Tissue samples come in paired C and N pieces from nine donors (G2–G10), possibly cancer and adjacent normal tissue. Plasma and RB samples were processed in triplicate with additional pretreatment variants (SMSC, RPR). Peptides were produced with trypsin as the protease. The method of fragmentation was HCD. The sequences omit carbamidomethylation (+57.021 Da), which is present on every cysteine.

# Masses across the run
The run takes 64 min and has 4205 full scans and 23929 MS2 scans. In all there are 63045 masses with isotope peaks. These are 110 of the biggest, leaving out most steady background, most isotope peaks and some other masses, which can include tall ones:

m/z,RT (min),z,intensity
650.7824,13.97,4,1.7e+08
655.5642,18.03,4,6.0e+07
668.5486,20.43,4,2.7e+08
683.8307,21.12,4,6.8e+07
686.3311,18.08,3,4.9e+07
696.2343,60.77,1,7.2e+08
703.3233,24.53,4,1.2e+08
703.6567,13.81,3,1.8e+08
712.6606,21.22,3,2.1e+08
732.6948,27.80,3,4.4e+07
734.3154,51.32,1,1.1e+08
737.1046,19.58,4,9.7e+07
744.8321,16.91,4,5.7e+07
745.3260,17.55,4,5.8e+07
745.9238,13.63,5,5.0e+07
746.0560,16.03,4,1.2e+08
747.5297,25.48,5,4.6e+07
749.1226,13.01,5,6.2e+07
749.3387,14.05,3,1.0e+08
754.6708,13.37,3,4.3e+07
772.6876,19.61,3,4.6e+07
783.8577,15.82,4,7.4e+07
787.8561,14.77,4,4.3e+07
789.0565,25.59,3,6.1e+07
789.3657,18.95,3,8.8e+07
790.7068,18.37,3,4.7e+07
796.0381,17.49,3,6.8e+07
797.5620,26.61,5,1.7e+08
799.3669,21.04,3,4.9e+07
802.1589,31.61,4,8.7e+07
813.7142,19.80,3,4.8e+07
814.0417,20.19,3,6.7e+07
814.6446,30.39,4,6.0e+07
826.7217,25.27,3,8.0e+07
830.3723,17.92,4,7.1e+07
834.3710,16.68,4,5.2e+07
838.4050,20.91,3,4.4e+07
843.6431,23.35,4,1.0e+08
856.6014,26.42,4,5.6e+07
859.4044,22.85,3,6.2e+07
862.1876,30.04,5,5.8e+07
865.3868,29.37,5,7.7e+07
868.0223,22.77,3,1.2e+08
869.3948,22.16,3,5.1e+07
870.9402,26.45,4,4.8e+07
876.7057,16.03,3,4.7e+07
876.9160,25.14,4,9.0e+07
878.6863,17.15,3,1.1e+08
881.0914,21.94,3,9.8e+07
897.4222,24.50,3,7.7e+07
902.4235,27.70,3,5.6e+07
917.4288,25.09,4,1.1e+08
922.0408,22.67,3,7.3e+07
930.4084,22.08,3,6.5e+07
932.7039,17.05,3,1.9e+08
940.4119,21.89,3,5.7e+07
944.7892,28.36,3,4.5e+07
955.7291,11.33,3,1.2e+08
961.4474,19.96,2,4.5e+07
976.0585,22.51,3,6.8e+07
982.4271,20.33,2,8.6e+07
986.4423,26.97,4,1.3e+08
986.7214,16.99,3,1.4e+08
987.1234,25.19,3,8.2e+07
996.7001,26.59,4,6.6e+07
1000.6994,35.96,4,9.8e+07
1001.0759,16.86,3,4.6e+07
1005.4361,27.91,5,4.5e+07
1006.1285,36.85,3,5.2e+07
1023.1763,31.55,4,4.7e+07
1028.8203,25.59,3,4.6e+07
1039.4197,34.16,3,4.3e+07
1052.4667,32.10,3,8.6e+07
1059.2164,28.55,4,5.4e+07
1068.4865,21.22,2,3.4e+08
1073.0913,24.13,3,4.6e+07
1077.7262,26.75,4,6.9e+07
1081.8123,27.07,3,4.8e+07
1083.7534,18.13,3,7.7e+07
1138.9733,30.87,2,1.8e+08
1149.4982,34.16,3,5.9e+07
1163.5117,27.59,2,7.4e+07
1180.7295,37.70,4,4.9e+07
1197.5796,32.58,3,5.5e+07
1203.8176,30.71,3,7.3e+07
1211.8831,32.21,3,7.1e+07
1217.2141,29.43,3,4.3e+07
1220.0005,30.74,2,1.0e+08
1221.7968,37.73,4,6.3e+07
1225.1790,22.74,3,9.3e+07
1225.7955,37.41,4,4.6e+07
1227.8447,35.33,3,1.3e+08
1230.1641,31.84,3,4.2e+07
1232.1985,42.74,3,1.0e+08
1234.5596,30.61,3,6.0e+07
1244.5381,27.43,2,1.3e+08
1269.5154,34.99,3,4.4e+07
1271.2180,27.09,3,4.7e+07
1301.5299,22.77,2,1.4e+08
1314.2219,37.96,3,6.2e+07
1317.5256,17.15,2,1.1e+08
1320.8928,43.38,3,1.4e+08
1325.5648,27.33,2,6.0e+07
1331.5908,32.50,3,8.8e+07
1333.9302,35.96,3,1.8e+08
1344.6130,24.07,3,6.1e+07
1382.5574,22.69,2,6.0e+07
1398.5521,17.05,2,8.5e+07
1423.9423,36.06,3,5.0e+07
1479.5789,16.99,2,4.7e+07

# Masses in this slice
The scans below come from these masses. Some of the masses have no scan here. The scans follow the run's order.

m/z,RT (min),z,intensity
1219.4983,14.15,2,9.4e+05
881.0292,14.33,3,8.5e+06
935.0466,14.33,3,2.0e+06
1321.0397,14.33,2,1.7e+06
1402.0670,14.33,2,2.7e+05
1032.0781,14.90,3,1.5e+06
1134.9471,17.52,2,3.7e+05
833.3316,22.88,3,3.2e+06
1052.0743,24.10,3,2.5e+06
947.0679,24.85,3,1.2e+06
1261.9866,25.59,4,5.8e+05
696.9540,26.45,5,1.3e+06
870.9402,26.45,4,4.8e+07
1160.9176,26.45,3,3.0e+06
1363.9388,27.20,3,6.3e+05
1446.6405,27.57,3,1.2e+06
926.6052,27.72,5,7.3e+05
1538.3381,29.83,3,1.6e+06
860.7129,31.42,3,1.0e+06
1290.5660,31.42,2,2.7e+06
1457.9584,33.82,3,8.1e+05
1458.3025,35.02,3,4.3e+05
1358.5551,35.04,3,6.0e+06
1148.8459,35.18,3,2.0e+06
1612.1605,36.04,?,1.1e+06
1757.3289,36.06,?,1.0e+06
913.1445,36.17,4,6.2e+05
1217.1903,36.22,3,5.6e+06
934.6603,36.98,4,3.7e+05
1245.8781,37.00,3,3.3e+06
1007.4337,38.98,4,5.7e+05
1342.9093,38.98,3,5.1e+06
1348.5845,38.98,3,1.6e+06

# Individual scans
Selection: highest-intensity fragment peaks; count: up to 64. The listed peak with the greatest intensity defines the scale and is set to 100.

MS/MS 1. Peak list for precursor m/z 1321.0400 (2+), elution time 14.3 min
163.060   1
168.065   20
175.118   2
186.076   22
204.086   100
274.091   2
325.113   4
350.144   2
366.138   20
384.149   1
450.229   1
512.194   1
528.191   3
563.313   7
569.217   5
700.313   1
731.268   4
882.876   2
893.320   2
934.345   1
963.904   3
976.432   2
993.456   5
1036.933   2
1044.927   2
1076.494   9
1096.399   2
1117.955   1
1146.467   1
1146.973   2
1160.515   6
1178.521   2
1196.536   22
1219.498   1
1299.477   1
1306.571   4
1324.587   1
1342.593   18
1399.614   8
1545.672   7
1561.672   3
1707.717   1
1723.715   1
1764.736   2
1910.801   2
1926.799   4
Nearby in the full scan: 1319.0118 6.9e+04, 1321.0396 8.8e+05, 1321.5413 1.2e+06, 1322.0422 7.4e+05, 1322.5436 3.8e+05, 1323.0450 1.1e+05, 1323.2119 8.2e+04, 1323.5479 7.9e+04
Peak assignments:
mz,ion
168.065,HexNAc-2H2O
175.118,y1
186.076,HexNAc-H2O
204.086,HexNAc
366.138,HexHexNAc
450.229,y4
512.194,HexHexNAcFuc
528.191,Hex2HexNAc
563.313,y5
700.313,Y2 2+
993.456,Y0
1196.536,Y1
1342.593,Y1+Fuc
1399.614,Y2
1545.672,Y2+Fuc
1561.672,Y3
1723.715,Y4
Proposed sequence: N(HexNAc5Hex3Fuc1)NSDISSTR
Confidence: 90%

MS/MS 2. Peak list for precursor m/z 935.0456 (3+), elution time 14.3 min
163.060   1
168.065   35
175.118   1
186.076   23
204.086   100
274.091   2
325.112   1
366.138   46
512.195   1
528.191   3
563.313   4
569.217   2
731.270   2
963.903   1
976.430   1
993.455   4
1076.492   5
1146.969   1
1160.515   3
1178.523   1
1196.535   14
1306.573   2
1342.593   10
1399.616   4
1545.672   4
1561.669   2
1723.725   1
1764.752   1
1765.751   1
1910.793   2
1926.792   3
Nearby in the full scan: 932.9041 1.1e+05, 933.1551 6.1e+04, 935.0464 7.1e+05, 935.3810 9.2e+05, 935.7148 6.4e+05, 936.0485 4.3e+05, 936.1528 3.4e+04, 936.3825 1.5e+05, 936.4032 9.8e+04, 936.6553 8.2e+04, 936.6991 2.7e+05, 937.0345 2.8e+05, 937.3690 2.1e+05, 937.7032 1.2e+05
Peak assignments:
mz,ion
168.065,HexNAc-2H2O
175.118,y1
186.076,HexNAc-H2O
204.086,HexNAc
366.138,HexHexNAc
512.195,HexHexNAcFuc
528.191,Hex2HexNAc
563.313,y5
993.455,Y0
1196.535,Y1
1342.593,Y1+Fuc
1399.616,Y2
1545.672,Y2+Fuc
1561.669,Y3
1723.725,Y4
Proposed sequence: N(HexNAc5Hex4Fuc1)NSDISSTR
Confidence: 90%

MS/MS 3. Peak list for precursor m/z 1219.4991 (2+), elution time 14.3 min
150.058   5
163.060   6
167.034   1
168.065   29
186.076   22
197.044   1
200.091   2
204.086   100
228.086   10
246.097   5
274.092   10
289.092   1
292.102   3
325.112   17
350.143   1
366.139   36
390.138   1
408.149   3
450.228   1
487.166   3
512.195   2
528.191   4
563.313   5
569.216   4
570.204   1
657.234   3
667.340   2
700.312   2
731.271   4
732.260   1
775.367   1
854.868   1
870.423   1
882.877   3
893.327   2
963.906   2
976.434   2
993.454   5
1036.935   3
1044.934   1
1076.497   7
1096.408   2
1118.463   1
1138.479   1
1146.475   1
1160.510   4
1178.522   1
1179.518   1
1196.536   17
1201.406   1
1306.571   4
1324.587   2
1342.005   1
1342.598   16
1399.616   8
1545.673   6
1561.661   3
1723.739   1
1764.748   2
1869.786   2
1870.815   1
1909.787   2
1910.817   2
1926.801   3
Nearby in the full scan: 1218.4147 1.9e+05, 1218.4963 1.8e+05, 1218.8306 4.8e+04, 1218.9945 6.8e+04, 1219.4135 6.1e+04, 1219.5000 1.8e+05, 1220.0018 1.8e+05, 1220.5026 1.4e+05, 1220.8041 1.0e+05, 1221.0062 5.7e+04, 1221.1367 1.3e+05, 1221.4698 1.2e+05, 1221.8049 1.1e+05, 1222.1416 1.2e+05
Peak assignments:
mz,ion
168.065,HexNAc-2H2O
186.076,HexNAc-H2O
204.086,HexNAc
366.139,HexHexNAc
450.228,y4
512.195,HexHexNAcFuc
528.191,Hex2HexNAc
563.313,y5
700.312,Y2 2+
993.454,Y0
1196.536,Y1
1342.598,Y1+Fuc
1399.616,Y2
1545.673,Y2+Fuc
1561.661,Y3
1723.739,Y4
Proposed sequence: NNSDISSTR, glycosylated (about 1445 Da of glycan, composition uncertain)
Confidence: 90%

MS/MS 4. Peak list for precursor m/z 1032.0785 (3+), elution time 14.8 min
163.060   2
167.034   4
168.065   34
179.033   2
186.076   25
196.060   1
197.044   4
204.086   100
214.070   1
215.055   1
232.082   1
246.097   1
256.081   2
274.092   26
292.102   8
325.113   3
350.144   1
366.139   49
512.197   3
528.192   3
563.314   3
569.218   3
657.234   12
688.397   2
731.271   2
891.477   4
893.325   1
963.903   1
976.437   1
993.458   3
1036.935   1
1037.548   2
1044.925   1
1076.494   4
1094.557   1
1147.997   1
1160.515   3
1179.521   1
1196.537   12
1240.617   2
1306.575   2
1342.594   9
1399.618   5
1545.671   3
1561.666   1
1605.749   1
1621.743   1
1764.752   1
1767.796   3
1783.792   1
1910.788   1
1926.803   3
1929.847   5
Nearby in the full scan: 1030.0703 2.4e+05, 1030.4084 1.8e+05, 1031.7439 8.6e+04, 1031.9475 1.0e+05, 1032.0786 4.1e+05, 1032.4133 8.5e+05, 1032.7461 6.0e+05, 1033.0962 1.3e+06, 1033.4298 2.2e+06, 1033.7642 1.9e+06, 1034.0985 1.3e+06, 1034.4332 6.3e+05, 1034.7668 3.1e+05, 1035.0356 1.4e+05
Peak assignments: none
Proposed sequence: no reliable match

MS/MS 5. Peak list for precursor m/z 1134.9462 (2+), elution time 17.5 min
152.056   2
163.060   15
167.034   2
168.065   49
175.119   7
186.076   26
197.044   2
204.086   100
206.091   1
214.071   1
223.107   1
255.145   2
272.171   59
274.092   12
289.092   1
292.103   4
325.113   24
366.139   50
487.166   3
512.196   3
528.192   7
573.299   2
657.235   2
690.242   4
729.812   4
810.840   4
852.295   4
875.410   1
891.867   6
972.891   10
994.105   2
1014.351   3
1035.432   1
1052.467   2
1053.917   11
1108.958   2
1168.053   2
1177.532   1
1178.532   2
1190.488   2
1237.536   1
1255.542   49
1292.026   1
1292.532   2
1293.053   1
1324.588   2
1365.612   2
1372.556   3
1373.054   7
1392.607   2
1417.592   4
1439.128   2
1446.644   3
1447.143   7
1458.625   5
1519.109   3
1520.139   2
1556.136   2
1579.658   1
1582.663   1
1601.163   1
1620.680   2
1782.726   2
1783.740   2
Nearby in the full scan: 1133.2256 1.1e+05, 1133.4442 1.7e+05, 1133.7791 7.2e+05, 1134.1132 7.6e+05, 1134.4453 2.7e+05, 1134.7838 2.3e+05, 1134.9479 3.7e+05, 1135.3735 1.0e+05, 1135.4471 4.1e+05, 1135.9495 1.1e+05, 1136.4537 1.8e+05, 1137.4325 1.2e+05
Peak assignments:
mz,ion
168.065,HexNAc-2H2O
175.119,y1
186.076,HexNAc-H2O
204.086,HexNAc
223.107,a2
255.145,y2-NH3
272.171,y2
366.139,HexHexNAc
528.192,Hex2HexNAc
573.299,y5
729.812,Y2 2+
810.840,Y3 2+
891.867,Y4 2+
972.891,Y5 2+
1052.467,Y0
1255.542,Y1
1458.625,Y2
1620.680,Y3
1782.726,Y4
1783.740,Y4 13C
Proposed sequence: SYNDSVDPR with an N-glycan of about 1216 Da, composition not settled
Confidence: 90%

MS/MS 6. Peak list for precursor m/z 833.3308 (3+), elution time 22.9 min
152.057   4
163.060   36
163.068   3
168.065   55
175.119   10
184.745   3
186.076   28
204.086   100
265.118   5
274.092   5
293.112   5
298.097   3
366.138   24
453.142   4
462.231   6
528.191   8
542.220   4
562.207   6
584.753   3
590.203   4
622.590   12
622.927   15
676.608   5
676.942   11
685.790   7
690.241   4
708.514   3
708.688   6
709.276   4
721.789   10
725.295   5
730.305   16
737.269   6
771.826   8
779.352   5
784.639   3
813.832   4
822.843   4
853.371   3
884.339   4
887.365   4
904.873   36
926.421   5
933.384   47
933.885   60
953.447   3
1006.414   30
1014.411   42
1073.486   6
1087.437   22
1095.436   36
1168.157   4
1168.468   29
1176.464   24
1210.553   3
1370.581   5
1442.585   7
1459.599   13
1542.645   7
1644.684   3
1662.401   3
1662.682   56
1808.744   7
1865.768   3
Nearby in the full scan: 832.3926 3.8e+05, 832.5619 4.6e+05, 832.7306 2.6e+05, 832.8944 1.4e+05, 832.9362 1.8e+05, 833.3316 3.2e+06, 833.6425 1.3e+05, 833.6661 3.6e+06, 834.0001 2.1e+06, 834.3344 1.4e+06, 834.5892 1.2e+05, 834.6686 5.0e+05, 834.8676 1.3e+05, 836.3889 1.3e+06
Peak assignments:
mz,ion
168.065,HexNAc-2H2O
175.119,y1
186.076,HexNAc-H2O
204.086,HexNAc
265.118,a2
293.112,b2
298.097,int. CH
366.138,HexHexNAc
453.142,b3
462.231,y4
528.191,Hex2HexNAc
562.207,a4
590.203,b4
622.590,Y2 3+
622.927,Y2 3+ 13C
676.608,Y3 3+
676.942,Y3 3+ 13C
709.276,a5
730.305,Y0 2+
737.269,b5
784.639,Y5 3+
884.339,b6
904.873,Y1+Fuc 2+
933.384,Y2 2+
933.885,Y2 2+ 13C
1006.414,Y2+Fuc 2+
1014.411,Y3 2+
1095.436,Y4 2+
1176.464,Y5 2+
1459.599,Y0
1662.682,Y1
1808.744,Y1+Fuc
1865.768,Y2
Proposed sequence: YECHFFNGTER carrying about 1038 Da of N-glycan of unsettled composition
Confidence: 90%

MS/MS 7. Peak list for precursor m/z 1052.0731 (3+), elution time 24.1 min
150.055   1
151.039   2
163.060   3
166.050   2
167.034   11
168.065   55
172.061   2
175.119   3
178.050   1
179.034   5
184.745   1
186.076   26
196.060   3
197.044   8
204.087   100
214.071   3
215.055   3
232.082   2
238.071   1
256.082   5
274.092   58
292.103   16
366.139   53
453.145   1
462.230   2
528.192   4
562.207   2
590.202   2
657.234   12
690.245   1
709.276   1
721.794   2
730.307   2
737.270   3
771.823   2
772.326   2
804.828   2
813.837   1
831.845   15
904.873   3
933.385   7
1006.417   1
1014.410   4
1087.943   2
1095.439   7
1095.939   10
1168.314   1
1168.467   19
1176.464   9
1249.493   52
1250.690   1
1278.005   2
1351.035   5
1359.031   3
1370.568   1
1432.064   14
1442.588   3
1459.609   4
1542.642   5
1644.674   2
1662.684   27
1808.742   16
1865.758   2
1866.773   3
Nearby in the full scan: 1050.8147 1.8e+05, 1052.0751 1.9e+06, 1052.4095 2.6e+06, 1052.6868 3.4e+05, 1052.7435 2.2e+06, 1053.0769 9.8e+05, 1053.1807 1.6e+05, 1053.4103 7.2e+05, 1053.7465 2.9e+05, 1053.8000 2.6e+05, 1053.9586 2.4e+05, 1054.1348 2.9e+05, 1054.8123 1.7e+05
Peak assignments:
mz,ion
168.065,HexNAc-2H2O
175.119,y1
186.076,HexNAc-H2O
204.087,HexNAc
274.092,NeuAc-H2O
292.103,NeuAc
366.139,HexHexNAc
453.145,b3
462.230,y4
528.192,Hex2HexNAc
562.207,a4
590.202,b4
657.234,HexHexNAcNeuAc
709.276,a5
730.307,Y0 2+
737.270,b5
831.845,Y1 2+
904.873,Y1+Fuc 2+
933.385,Y2 2+
1006.417,Y2+Fuc 2+
1014.410,Y3 2+
1095.439,Y4 2+
1095.939,Y4 2+ 13C
1176.464,Y5 2+
1459.609,Y0
1662.684,Y1
1808.742,Y1+Fuc
1865.758,Y2
1866.773,Y2 13C
Proposed sequence: YECHFFN(HexNAc3Hex4Fuc1NeuAc1)GTER
Confidence: 90%

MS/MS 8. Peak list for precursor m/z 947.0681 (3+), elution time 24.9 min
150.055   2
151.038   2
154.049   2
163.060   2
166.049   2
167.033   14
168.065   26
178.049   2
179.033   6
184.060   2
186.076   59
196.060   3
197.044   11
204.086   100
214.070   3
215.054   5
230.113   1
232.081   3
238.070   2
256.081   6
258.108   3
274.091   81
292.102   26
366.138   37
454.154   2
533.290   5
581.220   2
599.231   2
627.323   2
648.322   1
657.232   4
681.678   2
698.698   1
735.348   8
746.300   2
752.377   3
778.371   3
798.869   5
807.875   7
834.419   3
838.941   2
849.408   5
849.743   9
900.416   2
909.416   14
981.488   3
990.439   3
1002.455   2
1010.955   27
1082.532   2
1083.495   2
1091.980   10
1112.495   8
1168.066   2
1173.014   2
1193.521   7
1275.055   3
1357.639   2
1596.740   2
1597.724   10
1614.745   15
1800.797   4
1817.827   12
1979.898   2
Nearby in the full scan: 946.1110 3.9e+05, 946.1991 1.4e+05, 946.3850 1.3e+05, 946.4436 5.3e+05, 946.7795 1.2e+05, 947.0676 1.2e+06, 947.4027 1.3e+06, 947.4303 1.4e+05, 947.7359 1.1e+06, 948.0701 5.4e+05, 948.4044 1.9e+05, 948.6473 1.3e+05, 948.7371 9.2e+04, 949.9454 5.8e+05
Peak assignments:
mz,ion
168.065,HexNAc-2H2O
186.076,HexNAc-H2O
204.086,HexNAc
230.113,a2
258.108,b2
274.091,NeuAc-H2O
292.102,NeuAc
366.138,HexHexNAc
533.290,y5
648.322,y6
657.232,HexHexNAcNeuAc
735.348,y7
807.875,Y0 2+
834.419,y8
909.416,Y1 2+
981.488,y9
1082.532,y10
1357.639,y13
1614.745,Y0
1817.827,Y1
Proposed sequence: QESSTTFVSDGSLEK with O-linked sugar of composition HexNAc3Hex2NeuAc1 (+1224.439 Da); the site is not settled
Confidence: 90%

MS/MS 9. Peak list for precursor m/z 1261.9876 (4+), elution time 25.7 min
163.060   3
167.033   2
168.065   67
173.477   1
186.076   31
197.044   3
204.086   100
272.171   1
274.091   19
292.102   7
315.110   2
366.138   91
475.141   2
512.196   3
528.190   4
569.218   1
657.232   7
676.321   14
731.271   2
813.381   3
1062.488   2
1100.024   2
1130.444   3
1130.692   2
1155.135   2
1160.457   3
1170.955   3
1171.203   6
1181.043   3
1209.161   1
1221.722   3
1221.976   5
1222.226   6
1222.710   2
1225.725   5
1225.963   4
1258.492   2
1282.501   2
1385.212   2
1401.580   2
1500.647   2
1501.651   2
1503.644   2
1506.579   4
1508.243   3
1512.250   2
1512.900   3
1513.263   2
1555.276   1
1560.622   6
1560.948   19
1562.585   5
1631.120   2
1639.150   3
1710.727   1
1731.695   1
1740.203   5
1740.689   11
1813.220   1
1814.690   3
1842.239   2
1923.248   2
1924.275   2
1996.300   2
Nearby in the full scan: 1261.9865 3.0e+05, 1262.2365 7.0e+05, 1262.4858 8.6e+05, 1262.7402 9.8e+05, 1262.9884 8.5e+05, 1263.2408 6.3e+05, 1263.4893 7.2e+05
Peak assignments:
mz,ion
168.065,HexNAc-2H2O
186.076,HexNAc-H2O
204.086,HexNAc
272.171,y2
315.110,b3
366.138,HexHexNAc
475.141,b4
512.196,HexHexNAcFuc
528.190,Hex2HexNAc
676.321,y5
813.381,y6
1160.457,Y1 3+
1209.161,Y1+Fuc 3+
1401.580,y11
1500.647,y12
1501.651,y12 13C
1740.203,Y1 2+
1813.220,Y1+Fuc 2+
Proposed sequence: CGPCPAGFTGNGSHCTDVNECNAHPCFPR carrying about 1769 Da of N-glycan of unsettled composition
Confidence: 90%

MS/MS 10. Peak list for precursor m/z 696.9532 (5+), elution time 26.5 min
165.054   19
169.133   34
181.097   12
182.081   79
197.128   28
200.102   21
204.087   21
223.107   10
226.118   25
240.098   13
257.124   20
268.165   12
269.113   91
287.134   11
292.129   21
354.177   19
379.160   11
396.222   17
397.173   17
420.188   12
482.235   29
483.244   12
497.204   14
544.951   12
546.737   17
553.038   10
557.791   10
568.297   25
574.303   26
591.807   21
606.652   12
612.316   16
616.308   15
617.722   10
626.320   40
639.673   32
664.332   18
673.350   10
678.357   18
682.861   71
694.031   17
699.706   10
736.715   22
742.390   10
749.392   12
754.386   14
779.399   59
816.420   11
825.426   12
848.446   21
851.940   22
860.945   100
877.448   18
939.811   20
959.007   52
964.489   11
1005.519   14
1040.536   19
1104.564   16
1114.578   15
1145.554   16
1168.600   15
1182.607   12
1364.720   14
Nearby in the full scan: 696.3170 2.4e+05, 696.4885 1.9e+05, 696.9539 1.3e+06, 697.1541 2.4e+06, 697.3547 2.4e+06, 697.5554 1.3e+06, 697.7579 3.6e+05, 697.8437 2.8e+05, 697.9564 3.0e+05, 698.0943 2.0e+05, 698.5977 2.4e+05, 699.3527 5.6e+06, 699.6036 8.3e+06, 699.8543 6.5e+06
Peak assignments:
mz,ion
169.133,int. PV-CO
182.081,y1
197.128,int. PV
200.102,int. AQ
226.118,int. QP
257.124,int. QQ
268.165,int. APV
269.113,y2
287.134,int. AQS
292.129,int. YQ
354.177,int. QQP
379.160,y3-H2O
396.222,int. QPVA
397.173,y3
420.188,int. YQQ
482.235,int. QQQP
557.791,b9 2+
574.303,b15 3+
606.652,b16 3+
616.308,int. PVYQQ
626.320,b10 2+
639.673,b17 3+
664.332,y6
678.357,int. PQQQPV
682.861,b11 2+
694.031,b18 3+
736.715,b19 3+
779.399,b20 3+
816.420,b14-H2O 2+
825.426,b14 2+
851.940,b15-H2O 2+
860.945,b15 2+
939.811,b24 3+
959.007,b17 2+
1040.536,b18 2+
1104.564,b19 2+
1114.578,b9
1145.554,y10
1168.600,b20 2+
1364.720,b11
Proposed sequence: RPLEQQQPHHIPTSAPVYQQPQQQPVAQSY
Confidence: 90%

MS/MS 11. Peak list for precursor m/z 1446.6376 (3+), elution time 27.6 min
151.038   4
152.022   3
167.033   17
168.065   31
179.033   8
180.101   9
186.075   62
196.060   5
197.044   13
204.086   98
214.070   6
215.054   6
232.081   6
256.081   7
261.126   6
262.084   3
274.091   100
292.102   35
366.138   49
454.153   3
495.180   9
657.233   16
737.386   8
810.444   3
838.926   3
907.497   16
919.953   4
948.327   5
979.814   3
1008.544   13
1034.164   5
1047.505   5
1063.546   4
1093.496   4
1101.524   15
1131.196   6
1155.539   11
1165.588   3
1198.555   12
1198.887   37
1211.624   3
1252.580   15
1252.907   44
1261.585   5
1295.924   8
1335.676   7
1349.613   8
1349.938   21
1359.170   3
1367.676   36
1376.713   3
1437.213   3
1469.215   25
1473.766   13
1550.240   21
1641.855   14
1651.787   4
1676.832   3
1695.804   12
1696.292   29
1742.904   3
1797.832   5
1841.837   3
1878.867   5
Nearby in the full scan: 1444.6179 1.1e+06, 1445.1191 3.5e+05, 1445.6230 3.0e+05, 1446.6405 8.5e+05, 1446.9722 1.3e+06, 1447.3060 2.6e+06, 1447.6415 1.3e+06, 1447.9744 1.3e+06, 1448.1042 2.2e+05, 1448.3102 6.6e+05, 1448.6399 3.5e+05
Peak assignments: none
Proposed sequence: no confident match

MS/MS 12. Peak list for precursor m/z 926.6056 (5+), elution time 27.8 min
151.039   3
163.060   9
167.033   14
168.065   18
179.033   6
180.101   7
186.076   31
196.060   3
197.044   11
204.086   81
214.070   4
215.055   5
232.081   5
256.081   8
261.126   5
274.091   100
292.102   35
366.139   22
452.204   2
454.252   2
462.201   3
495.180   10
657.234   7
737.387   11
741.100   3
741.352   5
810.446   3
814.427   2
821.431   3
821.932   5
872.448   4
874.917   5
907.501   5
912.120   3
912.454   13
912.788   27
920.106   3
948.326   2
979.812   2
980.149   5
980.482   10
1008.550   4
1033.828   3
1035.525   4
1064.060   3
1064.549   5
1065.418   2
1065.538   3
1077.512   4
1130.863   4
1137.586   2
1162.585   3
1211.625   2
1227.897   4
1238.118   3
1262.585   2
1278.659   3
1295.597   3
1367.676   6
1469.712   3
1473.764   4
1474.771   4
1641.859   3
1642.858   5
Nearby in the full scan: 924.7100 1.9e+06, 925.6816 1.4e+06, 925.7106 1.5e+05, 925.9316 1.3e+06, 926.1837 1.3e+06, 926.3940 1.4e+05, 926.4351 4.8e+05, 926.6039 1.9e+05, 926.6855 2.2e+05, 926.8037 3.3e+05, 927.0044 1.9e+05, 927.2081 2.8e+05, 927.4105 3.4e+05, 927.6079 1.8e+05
Peak assignments: none
Proposed sequence: no confident match

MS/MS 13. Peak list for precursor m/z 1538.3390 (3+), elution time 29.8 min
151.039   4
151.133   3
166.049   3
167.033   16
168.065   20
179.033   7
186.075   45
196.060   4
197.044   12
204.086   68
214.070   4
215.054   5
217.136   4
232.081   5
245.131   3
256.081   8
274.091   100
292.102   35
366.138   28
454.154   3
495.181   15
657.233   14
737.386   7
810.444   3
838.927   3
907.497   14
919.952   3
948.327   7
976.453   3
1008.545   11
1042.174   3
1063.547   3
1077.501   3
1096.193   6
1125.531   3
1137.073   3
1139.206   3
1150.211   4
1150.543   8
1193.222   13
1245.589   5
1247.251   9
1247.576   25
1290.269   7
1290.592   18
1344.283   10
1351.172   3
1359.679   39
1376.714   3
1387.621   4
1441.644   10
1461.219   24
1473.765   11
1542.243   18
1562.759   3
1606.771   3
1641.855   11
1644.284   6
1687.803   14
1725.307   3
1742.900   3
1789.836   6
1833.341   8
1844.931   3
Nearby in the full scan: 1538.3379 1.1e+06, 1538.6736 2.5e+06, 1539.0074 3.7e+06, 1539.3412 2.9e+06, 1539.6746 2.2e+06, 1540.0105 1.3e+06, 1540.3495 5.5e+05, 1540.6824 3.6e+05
Peak assignments: none
Proposed sequence: unknown

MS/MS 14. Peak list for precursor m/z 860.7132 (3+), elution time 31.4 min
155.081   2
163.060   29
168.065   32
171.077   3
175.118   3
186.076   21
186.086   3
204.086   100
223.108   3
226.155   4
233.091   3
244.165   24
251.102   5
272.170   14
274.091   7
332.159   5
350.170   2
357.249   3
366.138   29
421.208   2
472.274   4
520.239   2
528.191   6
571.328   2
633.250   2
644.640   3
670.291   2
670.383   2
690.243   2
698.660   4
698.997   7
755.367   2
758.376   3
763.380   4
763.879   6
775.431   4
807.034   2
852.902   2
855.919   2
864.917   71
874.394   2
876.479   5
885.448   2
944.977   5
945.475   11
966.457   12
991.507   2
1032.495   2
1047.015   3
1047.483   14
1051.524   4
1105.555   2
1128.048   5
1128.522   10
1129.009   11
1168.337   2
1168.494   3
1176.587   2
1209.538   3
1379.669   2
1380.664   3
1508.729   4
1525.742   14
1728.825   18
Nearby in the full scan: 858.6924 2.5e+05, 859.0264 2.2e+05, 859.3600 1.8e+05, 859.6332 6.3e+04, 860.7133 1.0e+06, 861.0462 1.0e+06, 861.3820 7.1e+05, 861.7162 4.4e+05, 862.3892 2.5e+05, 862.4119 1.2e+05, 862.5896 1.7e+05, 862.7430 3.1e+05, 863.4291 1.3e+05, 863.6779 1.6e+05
Peak assignments:
mz,ion
168.065,HexNAc-2H2O
186.076,HexNAc-H2O
186.086,int. AN
204.086,HexNAc
223.108,a2
226.155,y2-H2O
233.091,b2-H2O
244.165,y2
251.102,b2
332.159,b3-H2O
350.170,b3
357.249,y3
366.138,HexHexNAc
421.208,b4
472.274,y4
528.191,Hex2HexNAc
633.250,b6-NH3
644.640,Y2 3+
698.660,Y3 3+
698.997,Y3 3+ 13C
763.380,Y0 2+
763.879,Y0 2+ 13C
775.431,y7
864.917,Y1 2+
876.479,y8
966.457,Y2 2+
991.507,y9
1047.483,Y3 2+
1105.555,y10
1176.587,y11
1209.538,Y5 2+
1525.742,Y0
1728.825,Y1
Proposed sequence: YSVANDTGFVDIPK carrying about 1054 Da of N-glycan of unsettled composition
Confidence: 90%

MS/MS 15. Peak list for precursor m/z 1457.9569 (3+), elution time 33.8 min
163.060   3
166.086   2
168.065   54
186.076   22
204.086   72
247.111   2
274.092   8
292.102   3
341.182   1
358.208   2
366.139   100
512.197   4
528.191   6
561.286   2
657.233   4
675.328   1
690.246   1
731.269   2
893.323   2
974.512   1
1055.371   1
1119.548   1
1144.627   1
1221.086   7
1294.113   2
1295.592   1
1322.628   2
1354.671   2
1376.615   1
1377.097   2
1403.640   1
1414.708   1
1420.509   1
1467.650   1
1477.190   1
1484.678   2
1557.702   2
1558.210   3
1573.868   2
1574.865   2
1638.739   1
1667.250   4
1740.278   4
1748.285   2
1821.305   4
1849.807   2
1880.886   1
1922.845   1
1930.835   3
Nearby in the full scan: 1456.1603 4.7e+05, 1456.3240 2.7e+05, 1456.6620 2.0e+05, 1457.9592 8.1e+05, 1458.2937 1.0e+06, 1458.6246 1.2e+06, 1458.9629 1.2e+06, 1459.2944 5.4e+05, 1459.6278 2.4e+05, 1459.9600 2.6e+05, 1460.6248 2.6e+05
Peak assignments: none
Proposed sequence: unknown

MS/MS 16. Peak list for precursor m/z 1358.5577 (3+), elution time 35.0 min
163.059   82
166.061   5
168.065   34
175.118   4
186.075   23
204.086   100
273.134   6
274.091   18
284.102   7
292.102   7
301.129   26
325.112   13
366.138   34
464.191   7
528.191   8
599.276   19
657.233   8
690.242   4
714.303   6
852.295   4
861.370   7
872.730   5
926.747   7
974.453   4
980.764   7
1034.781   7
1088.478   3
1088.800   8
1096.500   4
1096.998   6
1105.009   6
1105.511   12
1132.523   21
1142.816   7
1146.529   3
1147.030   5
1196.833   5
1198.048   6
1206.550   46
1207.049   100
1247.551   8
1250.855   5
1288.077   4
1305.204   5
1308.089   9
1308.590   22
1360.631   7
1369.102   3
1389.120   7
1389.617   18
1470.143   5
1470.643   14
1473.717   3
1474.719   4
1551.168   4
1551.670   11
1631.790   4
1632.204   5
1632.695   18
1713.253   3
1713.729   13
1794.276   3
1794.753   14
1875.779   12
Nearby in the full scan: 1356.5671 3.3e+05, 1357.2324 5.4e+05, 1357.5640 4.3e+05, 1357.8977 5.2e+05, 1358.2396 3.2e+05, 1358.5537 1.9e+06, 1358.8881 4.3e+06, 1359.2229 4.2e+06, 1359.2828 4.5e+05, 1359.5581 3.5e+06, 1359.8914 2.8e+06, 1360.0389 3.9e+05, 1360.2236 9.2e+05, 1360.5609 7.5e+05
Peak assignments:
mz,ion
168.065,HexNAc-2H2O
175.118,y1
186.075,HexNAc-H2O
204.086,HexNAc
273.134,a2
301.129,b2
366.138,HexHexNAc
464.191,b3
528.191,Hex2HexNAc
599.276,y5
714.303,y6
861.370,y7
974.453,y8
1105.009,Y0 2+
1105.511,Y0 2+ 13C
1132.523,y10
1206.550,Y1 2+
1207.049,Y1 2+ 13C
1247.551,y11
1308.089,Y2 2+
1308.590,Y2 2+ 13C
1360.631,y12
1389.120,Y3 2+
1389.617,Y3 2+ 13C
1470.143,Y4 2+
1470.643,Y4 2+ 13C
1473.717,y13
1474.719,y13 13C
1551.168,Y5 2+
1551.670,Y5 2+ 13C
1631.790,y15
Proposed sequence: YHYNGTLLDGTLFDSSYSR carrying about 1865 Da of N-glycan of unsettled composition
Confidence: 90%

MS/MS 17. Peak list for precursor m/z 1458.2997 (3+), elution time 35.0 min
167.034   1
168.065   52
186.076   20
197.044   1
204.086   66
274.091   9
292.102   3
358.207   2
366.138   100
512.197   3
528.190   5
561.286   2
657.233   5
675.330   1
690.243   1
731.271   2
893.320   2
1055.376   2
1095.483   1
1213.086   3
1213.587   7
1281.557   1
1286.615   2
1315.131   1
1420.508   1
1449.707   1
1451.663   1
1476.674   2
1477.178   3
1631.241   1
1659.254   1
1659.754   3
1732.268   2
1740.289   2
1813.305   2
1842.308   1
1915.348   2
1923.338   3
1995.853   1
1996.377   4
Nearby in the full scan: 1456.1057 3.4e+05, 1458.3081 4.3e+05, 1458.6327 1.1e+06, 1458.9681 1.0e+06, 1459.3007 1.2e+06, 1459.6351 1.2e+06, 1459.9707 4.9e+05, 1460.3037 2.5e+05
Peak assignments:
mz,ion
168.065,HexNAc-2H2O
186.076,HexNAc-H2O
204.086,HexNAc
358.207,y3
366.138,HexHexNAc
528.190,Hex2HexNAc
1095.483,b11
1213.086,Y1 2+
1213.587,Y1 2+ 13C
1281.557,b12
1451.663,b14
1476.674,Y4 2+
1477.178,Y4 2+ 13C
Proposed sequence: VMYTTQGGGEAWGISVLNPNK, glycosylated (about 2150 Da of glycan, composition uncertain), taking the precursor as the M+1 isotope peak
Confidence: 90%

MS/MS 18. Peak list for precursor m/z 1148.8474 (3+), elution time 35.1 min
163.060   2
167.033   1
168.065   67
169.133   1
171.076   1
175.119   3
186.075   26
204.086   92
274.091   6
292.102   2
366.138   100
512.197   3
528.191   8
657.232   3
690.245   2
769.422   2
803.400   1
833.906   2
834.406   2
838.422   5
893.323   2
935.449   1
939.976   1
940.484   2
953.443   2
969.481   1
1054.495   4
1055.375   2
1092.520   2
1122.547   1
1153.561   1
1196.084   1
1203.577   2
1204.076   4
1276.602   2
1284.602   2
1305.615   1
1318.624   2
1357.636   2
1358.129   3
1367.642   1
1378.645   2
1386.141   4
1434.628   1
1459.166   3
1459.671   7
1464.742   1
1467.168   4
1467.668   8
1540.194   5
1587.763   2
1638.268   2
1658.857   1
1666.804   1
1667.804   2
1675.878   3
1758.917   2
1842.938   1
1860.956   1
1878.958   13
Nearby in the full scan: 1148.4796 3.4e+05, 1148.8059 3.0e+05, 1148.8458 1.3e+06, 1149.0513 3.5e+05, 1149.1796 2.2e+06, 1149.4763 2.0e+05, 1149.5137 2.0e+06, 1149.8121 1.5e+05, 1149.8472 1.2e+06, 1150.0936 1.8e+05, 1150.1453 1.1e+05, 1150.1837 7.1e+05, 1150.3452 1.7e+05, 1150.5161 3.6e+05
Peak assignments:
mz,ion
168.065,HexNAc-2H2O
175.119,y1
186.075,HexNAc-H2O
204.086,HexNAc
366.138,HexHexNAc
512.197,HexHexNAcFuc
528.191,Hex2HexNAc
838.422,y6
939.976,Y1 2+
940.484,Y1 2+ 13C
953.443,y7
1054.495,y8
1122.547,Y3 2+
1153.561,y9
1203.577,Y4 2+
1204.076,Y4 2+ 13C
1284.602,Y5 2+
1675.878,Y0
1878.958,Y1
Proposed sequence: VLPVNVTDYCQLVR with an N-glycan of about 1769 Da, composition not settled
Confidence: 90%

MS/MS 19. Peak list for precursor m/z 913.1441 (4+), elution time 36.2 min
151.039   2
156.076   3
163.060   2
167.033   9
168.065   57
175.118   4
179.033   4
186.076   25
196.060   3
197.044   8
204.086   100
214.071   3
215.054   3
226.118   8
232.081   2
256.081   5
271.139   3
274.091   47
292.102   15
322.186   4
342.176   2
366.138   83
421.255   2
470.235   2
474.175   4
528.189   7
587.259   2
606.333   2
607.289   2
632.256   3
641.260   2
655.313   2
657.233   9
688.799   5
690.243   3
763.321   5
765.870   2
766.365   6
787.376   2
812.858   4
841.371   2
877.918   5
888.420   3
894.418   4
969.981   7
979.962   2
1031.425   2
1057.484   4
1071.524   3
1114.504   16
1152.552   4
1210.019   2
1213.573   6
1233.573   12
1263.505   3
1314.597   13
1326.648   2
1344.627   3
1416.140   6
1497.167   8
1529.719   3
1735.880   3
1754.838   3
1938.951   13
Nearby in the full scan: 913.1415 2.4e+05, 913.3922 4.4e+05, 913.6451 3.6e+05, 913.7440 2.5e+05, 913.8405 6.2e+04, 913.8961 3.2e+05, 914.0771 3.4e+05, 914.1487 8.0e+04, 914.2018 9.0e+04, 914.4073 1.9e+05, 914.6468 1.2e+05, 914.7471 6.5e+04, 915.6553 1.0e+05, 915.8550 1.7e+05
Peak assignments:
mz,ion
156.076,y1
168.065,HexNAc-2H2O
186.076,HexNAc-H2O
204.086,HexNAc
226.118,int. PQ
274.091,NeuAc-H2O
292.102,NeuAc
342.176,int. QNV
366.138,HexHexNAc
474.175,y4
528.189,Hex2HexNAc
587.259,y5
655.313,y12-NH3 2+
657.233,HexHexNAcNeuAc
787.376,y7
888.420,y8
969.981,Y1 2+
1071.524,Y2 2+
1152.552,Y3 2+
1233.573,Y4 2+
1314.597,Y5 2+
1326.648,y12
1735.880,Y0
1938.951,Y1
Proposed sequence: ALPQPQN(HexNAc4Hex5NeuAc1)VTSLLGCTH
Confidence: 90%

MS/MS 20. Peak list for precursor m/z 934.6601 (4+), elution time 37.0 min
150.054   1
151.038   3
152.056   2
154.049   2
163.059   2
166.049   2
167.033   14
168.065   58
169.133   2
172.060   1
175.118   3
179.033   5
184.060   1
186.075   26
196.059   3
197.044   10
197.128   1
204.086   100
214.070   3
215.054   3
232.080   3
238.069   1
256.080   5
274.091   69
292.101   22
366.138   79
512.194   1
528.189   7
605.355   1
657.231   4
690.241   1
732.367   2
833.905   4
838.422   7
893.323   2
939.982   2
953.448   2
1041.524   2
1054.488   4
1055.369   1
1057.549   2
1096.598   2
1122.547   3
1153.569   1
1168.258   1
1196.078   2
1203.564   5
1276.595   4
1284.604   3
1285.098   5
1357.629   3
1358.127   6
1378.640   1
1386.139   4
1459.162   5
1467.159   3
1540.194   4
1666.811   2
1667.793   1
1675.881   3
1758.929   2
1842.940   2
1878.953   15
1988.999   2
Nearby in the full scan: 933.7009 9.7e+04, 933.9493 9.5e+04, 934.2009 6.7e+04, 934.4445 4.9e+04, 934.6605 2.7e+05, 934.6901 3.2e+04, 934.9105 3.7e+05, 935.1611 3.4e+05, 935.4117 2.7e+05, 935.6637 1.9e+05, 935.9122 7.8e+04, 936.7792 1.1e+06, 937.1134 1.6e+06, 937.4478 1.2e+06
Peak assignments:
mz,ion
168.065,HexNAc-2H2O
169.133,int. PV-CO
175.118,y1
186.075,HexNAc-H2O
197.128,int. PV
204.086,HexNAc
274.091,NeuAc-H2O
292.101,NeuAc
366.138,HexHexNAc
512.194,HexHexNAcFuc
528.189,Hex2HexNAc
605.355,b6-NH3
657.231,HexHexNAcNeuAc
732.367,y12 2+
838.422,y6
939.982,Y1 2+
953.448,y7
1041.524,Y2 2+
1054.488,y8
1122.547,Y3 2+
1153.569,y9
1203.564,Y4 2+
1284.604,Y5 2+
1285.098,Y5 2+ 13C
1675.881,Y0
1878.953,Y1
Proposed sequence: VLPVN(HexNAc4Hex5Fuc1NeuAc1)VTDYCQLVR
Confidence: 90%

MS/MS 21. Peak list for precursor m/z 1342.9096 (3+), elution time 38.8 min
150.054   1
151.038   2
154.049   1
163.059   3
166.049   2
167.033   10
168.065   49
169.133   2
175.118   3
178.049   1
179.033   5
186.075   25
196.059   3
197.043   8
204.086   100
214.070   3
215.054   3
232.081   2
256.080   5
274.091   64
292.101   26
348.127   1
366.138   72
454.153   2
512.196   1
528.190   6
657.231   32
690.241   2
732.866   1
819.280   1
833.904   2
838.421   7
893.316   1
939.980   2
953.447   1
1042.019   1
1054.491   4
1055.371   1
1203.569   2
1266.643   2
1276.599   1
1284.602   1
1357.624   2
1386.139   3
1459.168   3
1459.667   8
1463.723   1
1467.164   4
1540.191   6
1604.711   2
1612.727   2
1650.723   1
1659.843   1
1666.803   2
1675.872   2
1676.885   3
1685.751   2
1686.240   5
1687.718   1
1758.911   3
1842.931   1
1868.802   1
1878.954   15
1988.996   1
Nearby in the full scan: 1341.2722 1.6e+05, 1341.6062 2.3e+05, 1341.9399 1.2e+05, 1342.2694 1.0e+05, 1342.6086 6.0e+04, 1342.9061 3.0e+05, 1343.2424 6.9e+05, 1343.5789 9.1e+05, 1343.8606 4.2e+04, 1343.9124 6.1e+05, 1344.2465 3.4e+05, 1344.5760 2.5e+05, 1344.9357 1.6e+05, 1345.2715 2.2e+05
Peak assignments:
mz,ion
168.065,HexNAc-2H2O
175.118,y1
186.075,HexNAc-H2O
204.086,HexNAc
274.091,NeuAc-H2O
292.101,NeuAc
366.138,HexHexNAc
512.196,HexHexNAcFuc
528.190,Hex2HexNAc
657.231,HexHexNAcNeuAc
838.421,y6
939.980,Y1 2+
953.447,y7
1054.491,y8
1203.569,Y4 2+
1284.602,Y5 2+
1463.723,y12
1675.872,Y0
1676.885,Y0 13C
1878.954,Y1
Proposed sequence: VLPVN(HexNAc4Hex5Fuc1NeuAc2)VTDYCQLVR
Confidence: 90%

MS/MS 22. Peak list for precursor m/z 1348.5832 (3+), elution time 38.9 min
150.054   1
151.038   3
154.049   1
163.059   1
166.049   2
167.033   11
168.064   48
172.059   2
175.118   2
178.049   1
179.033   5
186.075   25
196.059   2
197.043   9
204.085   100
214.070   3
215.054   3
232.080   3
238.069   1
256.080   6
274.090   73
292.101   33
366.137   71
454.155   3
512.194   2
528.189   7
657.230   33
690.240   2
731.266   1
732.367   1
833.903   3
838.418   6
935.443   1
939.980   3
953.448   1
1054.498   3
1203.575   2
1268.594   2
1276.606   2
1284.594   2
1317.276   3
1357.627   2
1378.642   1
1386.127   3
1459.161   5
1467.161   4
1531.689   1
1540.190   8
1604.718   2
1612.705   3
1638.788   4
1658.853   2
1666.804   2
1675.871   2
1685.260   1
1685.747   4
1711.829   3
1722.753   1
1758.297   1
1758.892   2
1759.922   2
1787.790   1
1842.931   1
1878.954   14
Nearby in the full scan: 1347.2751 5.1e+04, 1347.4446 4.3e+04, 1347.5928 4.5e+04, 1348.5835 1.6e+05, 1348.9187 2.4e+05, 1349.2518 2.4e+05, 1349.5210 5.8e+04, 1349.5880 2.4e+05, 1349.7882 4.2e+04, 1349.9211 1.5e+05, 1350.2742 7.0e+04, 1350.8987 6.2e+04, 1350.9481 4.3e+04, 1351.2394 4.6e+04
Peak assignments:
mz,ion
168.064,HexNAc-2H2O
175.118,y1
186.075,HexNAc-H2O
204.085,HexNAc
274.090,NeuAc-H2O
292.101,NeuAc
366.137,HexHexNAc
512.194,HexHexNAcFuc
528.189,Hex2HexNAc
657.230,HexHexNAcNeuAc
732.367,y12 2+
838.418,y6
935.443,y7-H2O
939.980,Y1 2+
953.448,y7
1054.498,y8
1203.575,Y4 2+
1284.594,Y5 2+
1675.871,Y0
1878.954,Y1
Proposed sequence: VLPVNVTDYCQLVR, glycosylated (about 2368 Da of glycan, composition uncertain)
Confidence: 90%

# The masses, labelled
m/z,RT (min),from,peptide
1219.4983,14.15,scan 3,"NNSDISSTR with an N-glycan of about 1445 Da, composition not settled"
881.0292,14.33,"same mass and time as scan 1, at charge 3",N(HexNAc5Hex3Fuc1)NSDISSTR
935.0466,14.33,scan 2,N(HexNAc5Hex4Fuc1)NSDISSTR
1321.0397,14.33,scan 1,N(HexNAc5Hex3Fuc1)NSDISSTR
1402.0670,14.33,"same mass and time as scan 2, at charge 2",N(HexNAc5Hex4Fuc1)NSDISSTR
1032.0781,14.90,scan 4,unknown
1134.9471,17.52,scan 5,"SYNDSVDPR, glycosylated (about 1216 Da of glycan, composition uncertain)"
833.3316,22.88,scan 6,"YECHFFNGTER with an N-glycan of about 1038 Da, composition not settled"
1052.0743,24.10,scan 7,YECHFFN(HexNAc3Hex4Fuc1NeuAc1)GTER
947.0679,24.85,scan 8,"QESSTTFVSDGSLEK plus O-linked sugar of composition HexNAc3Hex2NeuAc1 (+1224.439 Da), site not determined"
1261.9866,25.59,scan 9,"CGPCPAGFTGNGSHCTDVNECNAHPCFPR, glycosylated (about 1769 Da of glycan, composition uncertain)"
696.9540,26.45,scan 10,RPLEQQQPHHIPTSAPVYQQPQQQPVAQSY
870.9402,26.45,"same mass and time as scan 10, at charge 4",RPLEQQQPHHIPTSAPVYQQPQQQPVAQSY
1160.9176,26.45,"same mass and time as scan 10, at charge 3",RPLEQQQPHHIPTSAPVYQQPQQQPVAQSY
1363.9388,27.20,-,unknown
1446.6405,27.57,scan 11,unknown
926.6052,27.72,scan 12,unknown
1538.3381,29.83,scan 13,unknown
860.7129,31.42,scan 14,YSVANDTGFVDIPK plus an N-glycan near 1054 Da; its composition is open
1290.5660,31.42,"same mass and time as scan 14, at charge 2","YSVANDTGFVDIPK with an N-glycan of about 1054 Da, composition not settled"
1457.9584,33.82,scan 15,unknown
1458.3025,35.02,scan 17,"VMYTTQGGGEAWGISVLNPNK carrying about 2150 Da of N-glycan of unsettled composition, taking the precursor as the M+1 isotope peak"
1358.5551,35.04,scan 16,YHYNGTLLDGTLFDSSYSR plus an N-glycan near 1865 Da; its composition is open
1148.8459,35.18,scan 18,VLPVNVTDYCQLVR carrying about 1769 Da of N-glycan of unsettled composition
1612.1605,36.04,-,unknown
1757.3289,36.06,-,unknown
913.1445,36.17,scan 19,ALPQPQN(HexNAc4Hex5NeuAc1)VTSLLGCTH
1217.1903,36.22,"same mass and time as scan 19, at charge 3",ALPQPQN(HexNAc4Hex5NeuAc1)VTSLLGCTH
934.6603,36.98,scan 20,VLPVN(HexNAc4Hex5Fuc1NeuAc1)VTDYCQLVR
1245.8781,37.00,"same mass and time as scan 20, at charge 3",VLPVN(HexNAc4Hex5Fuc1NeuAc1)VTDYCQLVR
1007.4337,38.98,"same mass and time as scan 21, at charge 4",VLPVN(HexNAc4Hex5Fuc1NeuAc2)VTDYCQLVR
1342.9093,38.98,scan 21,VLPVN(HexNAc4Hex5Fuc1NeuAc2)VTDYCQLVR
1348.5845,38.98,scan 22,"VLPVNVTDYCQLVR with an N-glycan of about 2368 Da, composition not settled"